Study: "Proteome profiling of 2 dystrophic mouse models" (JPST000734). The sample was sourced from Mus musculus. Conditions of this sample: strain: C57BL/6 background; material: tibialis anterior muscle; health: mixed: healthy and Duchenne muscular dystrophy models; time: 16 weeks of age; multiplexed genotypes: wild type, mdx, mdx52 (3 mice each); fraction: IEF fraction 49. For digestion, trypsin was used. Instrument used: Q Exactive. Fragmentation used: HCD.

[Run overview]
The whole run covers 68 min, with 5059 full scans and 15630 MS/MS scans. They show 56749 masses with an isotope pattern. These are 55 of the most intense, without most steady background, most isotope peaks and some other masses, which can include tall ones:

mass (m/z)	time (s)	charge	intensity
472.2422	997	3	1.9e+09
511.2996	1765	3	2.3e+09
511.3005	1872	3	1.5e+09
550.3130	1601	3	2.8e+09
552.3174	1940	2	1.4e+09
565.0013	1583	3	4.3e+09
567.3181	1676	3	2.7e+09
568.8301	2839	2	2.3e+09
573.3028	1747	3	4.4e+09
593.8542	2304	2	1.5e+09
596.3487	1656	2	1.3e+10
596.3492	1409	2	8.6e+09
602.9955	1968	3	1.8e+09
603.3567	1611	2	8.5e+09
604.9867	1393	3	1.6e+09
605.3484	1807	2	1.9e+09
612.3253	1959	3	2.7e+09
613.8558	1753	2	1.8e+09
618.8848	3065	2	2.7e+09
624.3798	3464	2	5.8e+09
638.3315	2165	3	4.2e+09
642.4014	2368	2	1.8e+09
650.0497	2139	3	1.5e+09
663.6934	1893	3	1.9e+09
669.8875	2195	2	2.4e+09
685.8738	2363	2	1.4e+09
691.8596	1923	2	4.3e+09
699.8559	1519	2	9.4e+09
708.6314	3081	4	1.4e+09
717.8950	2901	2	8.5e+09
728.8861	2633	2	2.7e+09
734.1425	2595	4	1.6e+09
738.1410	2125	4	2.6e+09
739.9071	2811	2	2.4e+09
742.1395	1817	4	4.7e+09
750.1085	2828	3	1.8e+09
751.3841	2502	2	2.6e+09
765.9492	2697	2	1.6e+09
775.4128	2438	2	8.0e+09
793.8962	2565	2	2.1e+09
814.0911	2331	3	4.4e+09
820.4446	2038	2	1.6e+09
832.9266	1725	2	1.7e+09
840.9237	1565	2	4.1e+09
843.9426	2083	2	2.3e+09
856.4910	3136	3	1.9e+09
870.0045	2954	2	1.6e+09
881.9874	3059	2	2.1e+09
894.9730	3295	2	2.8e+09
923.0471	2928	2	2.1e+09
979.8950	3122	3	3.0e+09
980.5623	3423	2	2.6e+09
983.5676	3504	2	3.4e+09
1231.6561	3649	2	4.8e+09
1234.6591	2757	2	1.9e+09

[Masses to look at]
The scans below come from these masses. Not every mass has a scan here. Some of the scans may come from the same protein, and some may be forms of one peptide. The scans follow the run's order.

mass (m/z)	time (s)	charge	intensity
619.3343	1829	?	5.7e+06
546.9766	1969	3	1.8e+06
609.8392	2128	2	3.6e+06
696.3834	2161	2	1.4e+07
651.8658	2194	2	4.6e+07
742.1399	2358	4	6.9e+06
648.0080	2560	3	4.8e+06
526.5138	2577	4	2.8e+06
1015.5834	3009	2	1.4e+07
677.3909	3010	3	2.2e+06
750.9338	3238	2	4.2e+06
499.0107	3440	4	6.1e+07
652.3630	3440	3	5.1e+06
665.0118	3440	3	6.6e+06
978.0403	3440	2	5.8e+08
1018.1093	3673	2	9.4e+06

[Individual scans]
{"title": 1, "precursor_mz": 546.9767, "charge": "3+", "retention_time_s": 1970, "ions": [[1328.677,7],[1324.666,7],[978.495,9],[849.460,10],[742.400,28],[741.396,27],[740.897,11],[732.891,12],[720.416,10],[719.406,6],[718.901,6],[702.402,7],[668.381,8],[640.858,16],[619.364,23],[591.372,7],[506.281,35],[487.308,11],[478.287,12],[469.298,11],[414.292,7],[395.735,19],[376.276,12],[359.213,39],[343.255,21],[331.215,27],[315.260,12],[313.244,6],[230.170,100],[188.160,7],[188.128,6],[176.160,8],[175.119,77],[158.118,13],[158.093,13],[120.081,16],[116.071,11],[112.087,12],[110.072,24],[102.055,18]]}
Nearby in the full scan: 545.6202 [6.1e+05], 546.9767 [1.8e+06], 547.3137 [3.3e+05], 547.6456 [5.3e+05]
Annotated peaks: {"175.119": "y1", "331.215": "y3(2+)", "395.735": "y4(2+)", "640.858": "y8(2+)", "359.213": "b1", "506.281": "b2", "619.364": "b3", "720.416": "b4", "849.460": "b5", "978.495": "b6", "668.381": "b7(2+)", "732.891": "b8(2+)", "158.093": "y1-NH3", "702.402": "b4-H2O", "478.287": "a2", "591.372": "a3", "469.298": "internal-EK[+229.1629]-H2O", "487.308": "internal-EK[+229.1629]", "102.055": "immonium E", "112.087": "immonium R-NH3", "120.081": "immonium F", "230.170": "whole tag"}
Top hit: [+229.1629]-EFLTEEK[+229.1629]ER
Match probability: 99%

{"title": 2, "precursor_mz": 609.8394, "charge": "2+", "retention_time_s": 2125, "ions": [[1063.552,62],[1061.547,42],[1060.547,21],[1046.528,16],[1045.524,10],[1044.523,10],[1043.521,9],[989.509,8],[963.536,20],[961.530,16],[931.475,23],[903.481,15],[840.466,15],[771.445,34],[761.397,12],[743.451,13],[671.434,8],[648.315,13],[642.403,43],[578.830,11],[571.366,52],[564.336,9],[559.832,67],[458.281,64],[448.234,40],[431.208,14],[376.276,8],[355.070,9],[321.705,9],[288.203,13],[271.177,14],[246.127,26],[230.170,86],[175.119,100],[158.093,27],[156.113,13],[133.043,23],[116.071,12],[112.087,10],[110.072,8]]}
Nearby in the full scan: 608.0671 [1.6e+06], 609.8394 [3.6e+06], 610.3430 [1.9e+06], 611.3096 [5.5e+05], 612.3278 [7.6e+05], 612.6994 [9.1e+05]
Annotated peaks: {"175.119": "y1", "288.203": "y2", "448.234": "y3", "648.315": "y5", "761.397": "y6", "458.281": "b1", "571.366": "b2", "642.403": "b3", "771.445": "b4", "931.475": "b5", "158.093": "y1-NH3", "271.177": "y2-NH3", "431.208": "y3-NH3", "743.451": "a4", "903.481": "a5", "112.087": "immonium R-NH3", "133.043": "immonium C(cam)", "230.170": "whole tag"}
Top hit: [+229.1629]-K[+100.0160]LAEC[+57.0215]IR
Match probability: 90%

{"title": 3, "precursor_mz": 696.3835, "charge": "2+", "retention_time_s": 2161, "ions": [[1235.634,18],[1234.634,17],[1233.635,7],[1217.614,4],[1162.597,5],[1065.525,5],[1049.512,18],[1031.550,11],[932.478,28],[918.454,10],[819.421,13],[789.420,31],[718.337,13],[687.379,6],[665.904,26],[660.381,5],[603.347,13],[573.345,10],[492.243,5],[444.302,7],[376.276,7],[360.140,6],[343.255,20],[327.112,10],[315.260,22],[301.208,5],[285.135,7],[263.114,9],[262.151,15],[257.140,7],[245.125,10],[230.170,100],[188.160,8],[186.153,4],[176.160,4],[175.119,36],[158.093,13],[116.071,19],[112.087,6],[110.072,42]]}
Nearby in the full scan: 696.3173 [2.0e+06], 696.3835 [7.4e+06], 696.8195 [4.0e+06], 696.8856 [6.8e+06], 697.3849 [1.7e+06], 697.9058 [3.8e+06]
Annotated peaks: {"175.119": "y1", "262.151": "y2", "603.347": "y5", "819.421": "y7", "1049.512": "y9", "343.255": "b1", "444.302": "b2", "573.345": "b3", "660.381": "b4", "789.420": "b5", "932.478": "b6", "1031.550": "b7", "158.093": "y1-NH3", "245.125": "y2-NH3", "315.260": "a1", "687.379": "parent-H2O(2+)", "360.140": "internal-SEE[+14.0157]", "112.087": "immonium R-NH3", "230.170": "whole tag"}
Top hit: [+229.1629]-ITESEE[+14.0157]VVSR
Match probability: 90%

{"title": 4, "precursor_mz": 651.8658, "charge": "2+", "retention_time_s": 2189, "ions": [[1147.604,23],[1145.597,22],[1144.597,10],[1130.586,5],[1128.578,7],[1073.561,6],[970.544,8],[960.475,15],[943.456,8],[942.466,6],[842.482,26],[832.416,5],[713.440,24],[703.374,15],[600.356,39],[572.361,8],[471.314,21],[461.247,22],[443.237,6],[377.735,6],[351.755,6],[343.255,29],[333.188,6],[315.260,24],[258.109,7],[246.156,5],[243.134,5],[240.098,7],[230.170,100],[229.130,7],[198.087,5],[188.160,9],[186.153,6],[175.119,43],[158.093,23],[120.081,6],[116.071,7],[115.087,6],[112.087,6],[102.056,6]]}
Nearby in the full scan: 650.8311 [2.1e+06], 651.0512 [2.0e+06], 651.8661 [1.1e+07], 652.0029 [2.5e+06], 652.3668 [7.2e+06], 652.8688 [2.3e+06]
Annotated peaks: {"175.119": "y1", "246.156": "y2", "333.188": "y3", "461.247": "y4", "703.374": "y6", "832.416": "y7", "960.475": "y8", "343.255": "b1", "471.314": "b2", "600.356": "b3", "713.440": "b4", "842.482": "b5", "970.544": "b6", "158.093": "y1-NH3", "229.130": "y2-NH3", "443.237": "y4-H2O", "942.466": "y8-H2O", "943.456": "y8-NH3", "315.260": "a1", "572.361": "a3", "240.098": "internal-QE-H2O", "243.134": "internal-EL", "258.109": "internal-QE", "102.056": "immonium E", "112.087": "immonium R-NH3", "230.170": "whole tag"}
Top hit: [+229.1629]-IQELEQSAR
Match probability: 99%

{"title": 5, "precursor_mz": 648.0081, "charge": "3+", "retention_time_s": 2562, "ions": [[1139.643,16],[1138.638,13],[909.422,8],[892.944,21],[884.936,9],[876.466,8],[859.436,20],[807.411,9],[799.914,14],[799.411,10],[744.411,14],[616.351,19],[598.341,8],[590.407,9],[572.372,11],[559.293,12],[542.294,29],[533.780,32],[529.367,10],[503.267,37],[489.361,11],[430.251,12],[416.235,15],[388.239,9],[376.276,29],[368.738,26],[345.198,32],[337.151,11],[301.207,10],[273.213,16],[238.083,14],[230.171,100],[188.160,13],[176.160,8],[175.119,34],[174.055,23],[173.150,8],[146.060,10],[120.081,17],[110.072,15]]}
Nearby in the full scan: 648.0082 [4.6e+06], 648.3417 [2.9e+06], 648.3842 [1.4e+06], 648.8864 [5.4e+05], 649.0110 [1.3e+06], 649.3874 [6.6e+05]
Annotated peaks: {"175.119": "y1", "368.738": "y4(2+)", "542.294": "y6(2+)", "799.411": "y11(2+)", "345.198": "b1", "416.235": "b2", "503.267": "b3", "616.351": "b4", "744.411": "b5", "859.436": "b6", "572.372": "y3-NH3", "533.780": "y6-NH3(2+)", "598.341": "b4-H2O", "388.239": "a2", "120.081": "immonium F", "230.171": "whole tag", "799.914": "y11(2+) 13C"}
Top hit: [+229.1629]-DASLQDW[+31.9898]EFGK[+229.1629]R
Match probability: 85%
Next best: another sequence or form 15%

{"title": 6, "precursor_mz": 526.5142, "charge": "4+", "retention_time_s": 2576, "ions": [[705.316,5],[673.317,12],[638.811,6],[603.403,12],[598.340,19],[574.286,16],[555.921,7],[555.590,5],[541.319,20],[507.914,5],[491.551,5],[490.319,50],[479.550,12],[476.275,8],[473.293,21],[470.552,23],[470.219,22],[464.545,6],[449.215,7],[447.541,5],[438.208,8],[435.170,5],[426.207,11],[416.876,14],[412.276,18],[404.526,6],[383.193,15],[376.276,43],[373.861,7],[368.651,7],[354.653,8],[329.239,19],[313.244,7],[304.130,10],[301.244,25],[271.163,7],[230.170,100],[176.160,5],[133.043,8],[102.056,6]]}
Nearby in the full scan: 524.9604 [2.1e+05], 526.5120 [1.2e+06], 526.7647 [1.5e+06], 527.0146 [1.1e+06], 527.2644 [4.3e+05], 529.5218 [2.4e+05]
Annotated peaks: {"376.276": "y1", "490.319": "y2", "603.403": "y3", "329.239": "b1", "476.275": "b2", "473.293": "y2-NH3", "412.276": "b2-CH4SO", "541.319": "b3-CH4SO", "598.340": "b4-CH4SO", "301.244": "a1", "102.056": "immonium E", "133.043": "immonium C(cam)", "230.170": "whole tag"}
Top hit: [+229.1629]-VM[+15.9949]EGLQVGNEC[+57.0215]LNK[+229.1629] plus a calcium ion in place of two protons (+37.947 Da), site not determined
Match probability: 40%
Next best: another sequence or form 60%

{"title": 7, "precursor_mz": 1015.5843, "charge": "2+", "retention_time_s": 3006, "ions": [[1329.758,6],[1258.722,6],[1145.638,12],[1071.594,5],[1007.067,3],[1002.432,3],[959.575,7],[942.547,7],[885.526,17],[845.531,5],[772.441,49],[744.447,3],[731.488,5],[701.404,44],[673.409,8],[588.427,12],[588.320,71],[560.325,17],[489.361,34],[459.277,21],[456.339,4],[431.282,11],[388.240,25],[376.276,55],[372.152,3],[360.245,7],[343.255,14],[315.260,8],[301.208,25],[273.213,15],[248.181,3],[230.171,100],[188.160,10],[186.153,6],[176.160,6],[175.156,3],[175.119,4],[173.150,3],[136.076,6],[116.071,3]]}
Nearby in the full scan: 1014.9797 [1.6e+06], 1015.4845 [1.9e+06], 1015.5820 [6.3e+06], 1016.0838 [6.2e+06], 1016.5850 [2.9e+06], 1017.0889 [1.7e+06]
Annotated peaks: {"376.276": "y1", "489.361": "y2", "588.427": "y3", "731.488": "y4", "845.531": "y5", "959.575": "y6", "1145.638": "y8", "1258.722": "y9", "1329.758": "y10", "301.208": "b1", "388.240": "b2", "459.277": "b3", "588.320": "b4", "701.404": "b5", "772.441": "b6", "885.526": "b7", "942.547": "b8", "1071.594": "b9", "273.213": "a1", "360.245": "a2", "431.282": "a3", "560.325": "a4", "673.409": "a5", "744.447": "a6", "1007.067": "parent-NH3(2+)", "372.152": "internal-NNE[+14.0157]", "230.171": "whole tag"}
Top hit: [+229.1629]-ASAELALGENNE[+14.0157]VLK[+229.1629]
Match probability: 90%

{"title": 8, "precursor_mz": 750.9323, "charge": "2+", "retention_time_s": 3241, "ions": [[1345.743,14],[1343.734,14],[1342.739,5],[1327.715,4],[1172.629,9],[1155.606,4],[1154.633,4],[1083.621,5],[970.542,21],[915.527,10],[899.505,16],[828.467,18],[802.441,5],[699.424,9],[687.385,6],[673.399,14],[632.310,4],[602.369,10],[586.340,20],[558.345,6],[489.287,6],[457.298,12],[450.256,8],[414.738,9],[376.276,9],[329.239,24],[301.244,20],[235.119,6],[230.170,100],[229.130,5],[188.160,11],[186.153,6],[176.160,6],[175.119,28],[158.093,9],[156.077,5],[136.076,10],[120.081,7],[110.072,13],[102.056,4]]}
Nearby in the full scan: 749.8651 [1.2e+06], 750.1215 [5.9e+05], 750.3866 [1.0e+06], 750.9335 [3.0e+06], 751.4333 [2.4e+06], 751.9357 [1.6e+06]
Annotated peaks: {"175.119": "y1", "602.369": "y6", "673.399": "y7", "802.441": "y8", "915.527": "y9", "1172.629": "y11", "329.239": "b1", "457.298": "b2", "586.340": "b3", "699.424": "b4", "828.467": "b5", "899.505": "b6", "970.542": "b7", "1083.621": "b8", "158.093": "y1-NH3", "229.130": "y2-NH3", "1155.606": "y11-NH3", "301.244": "a1", "558.345": "a3", "102.056": "immonium E", "230.170": "whole tag"}
Top hit: [+229.1629]-VQELEAALATAR
Match probability: 99%

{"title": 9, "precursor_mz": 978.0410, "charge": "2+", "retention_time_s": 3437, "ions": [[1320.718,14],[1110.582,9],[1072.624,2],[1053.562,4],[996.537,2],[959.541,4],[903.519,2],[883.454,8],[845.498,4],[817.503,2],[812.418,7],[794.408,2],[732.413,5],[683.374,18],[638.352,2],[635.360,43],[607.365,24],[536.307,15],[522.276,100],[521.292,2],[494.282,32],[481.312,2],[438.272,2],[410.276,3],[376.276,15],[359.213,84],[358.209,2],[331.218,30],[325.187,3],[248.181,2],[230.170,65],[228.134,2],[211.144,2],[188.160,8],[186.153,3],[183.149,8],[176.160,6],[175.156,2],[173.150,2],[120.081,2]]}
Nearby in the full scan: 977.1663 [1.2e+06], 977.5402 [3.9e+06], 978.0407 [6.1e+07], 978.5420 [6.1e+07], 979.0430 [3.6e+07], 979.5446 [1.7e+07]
Annotated peaks: {"376.276": "y1", "536.307": "y2", "683.374": "y3", "812.418": "y4", "883.454": "y5", "996.537": "y6", "1053.562": "y7", "1110.582": "y8", "1320.718": "y10", "359.213": "b1", "522.276": "b2", "635.360": "b3", "732.413": "b4", "845.498": "b5", "959.541": "b7", "1072.624": "b8", "794.408": "y4-H2O", "331.218": "a1", "494.282": "a2", "607.365": "a3", "817.503": "a5", "183.149": "internal-LP-CO", "211.144": "internal-LP", "228.134": "internal-IGG", "325.187": "internal-PIGG", "438.272": "internal-PIGGL", "120.081": "immonium F", "230.170": "whole tag"}
Top hit: [+229.1629]-EYLPIGGLAEFC[+57.0215]K[+229.1629]
Match probability: 99%

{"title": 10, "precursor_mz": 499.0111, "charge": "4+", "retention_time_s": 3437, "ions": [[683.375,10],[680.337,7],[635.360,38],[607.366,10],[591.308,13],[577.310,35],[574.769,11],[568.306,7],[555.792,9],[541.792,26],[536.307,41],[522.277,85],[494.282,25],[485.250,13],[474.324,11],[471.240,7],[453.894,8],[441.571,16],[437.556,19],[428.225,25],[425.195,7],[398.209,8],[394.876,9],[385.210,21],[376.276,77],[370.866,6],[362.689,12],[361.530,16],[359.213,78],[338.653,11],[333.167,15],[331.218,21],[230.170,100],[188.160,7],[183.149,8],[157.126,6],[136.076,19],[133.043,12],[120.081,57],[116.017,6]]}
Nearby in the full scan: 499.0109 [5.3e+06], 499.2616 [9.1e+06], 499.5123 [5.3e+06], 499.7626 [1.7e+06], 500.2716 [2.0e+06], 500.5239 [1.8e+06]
Compared with scan 9, the neutral mass is about 37.95 Da heavier. Shared peaks include that scan's b1, b2, b3, y1, y2 and y3.
Annotated peaks: {"376.276": "y1", "536.307": "y2", "683.375": "y3", "574.769": "y8(2+)", "359.213": "b1", "522.277": "b2", "635.360": "b3", "331.218": "a1", "494.282": "a2", "607.366": "a3", "120.081": "immonium F", "133.043": "immonium C(cam)", "136.076": "immonium Y", "230.170": "whole tag"}
Top hit: [+229.1629]-EYLPIGGLAEFC[+57.0215]K[+229.1629], carrying a calcium ion in place of two protons (+37.947 Da) at an undetermined site
Match probability: 90%

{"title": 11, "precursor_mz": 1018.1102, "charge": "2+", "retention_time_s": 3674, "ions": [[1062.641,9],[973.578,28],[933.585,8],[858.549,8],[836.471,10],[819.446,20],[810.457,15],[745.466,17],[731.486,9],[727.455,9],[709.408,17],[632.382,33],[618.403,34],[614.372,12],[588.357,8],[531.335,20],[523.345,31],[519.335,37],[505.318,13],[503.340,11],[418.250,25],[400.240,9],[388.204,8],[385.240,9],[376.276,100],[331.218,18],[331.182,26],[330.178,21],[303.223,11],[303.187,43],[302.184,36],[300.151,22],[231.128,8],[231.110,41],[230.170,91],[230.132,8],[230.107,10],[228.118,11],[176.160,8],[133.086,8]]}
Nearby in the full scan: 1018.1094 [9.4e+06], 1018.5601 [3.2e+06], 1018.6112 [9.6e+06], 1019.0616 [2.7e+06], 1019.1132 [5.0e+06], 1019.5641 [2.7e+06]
Annotated peaks: -
Top hit: unknown

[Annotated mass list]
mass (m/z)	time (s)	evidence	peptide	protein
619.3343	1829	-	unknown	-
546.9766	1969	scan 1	[+229.1629]-EFLTEEK[+229.1629]ER	Rps6ka4
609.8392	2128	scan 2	[+229.1629]-K[+100.0160]LAEC[+57.0215]IR	Samm50
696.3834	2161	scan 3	[+229.1629]-ITESEE[+14.0157]VVSR	Lmna
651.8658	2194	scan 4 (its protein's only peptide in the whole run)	[+229.1629]-IQELEQSAR	Bnip1 (rests on one peptide)
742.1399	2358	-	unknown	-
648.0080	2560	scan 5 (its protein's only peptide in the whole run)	[+229.1629]-DASLQDW[+31.9898]EFGK[+229.1629]R	Tnks1bp1 (rests on one peptide)
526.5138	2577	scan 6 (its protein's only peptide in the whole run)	[+229.1629]-VM[+15.9949]EGLQVGNEC[+57.0215]LNK[+229.1629] + a calcium ion in place of two protons (+37.947 Da) (site open) (only a guess)	Chmp6, if the peptide is right (rests on one peptide)
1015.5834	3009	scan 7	[+229.1629]-ASAELALGENNE[+14.0157]VLK[+229.1629]	Got2
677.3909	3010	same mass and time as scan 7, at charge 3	[+229.1629]-ASAELALGENNE[+14.0157]VLK[+229.1629]	Got2
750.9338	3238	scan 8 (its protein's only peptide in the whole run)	[+229.1629]-VQELEAALATAR	Calcoco1 (rests on one peptide)
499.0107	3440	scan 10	[+229.1629]-EYLPIGGLAEFC[+57.0215]K[+229.1629] with a calcium ion in place of two protons (+37.947 Da) (unlocalised)	Got2
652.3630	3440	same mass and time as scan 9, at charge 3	[+229.1629]-EYLPIGGLAEFC[+57.0215]K[+229.1629]	Got2
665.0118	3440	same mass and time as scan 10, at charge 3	[+229.1629]-EYLPIGGLAEFC[+57.0215]K[+229.1629] and a calcium ion in place of two protons (+37.947 Da), position not fixed by the fragments	Got2
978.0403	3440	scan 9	[+229.1629]-EYLPIGGLAEFC[+57.0215]K[+229.1629]	Got2
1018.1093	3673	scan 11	unknown	-

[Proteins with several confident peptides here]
- Scans 7, 9 and 10: 2 peptides of Aspartate aminotransferase, mitochondrial (Got2, P05202). These scans cover residues 95-122 of its 430 residues.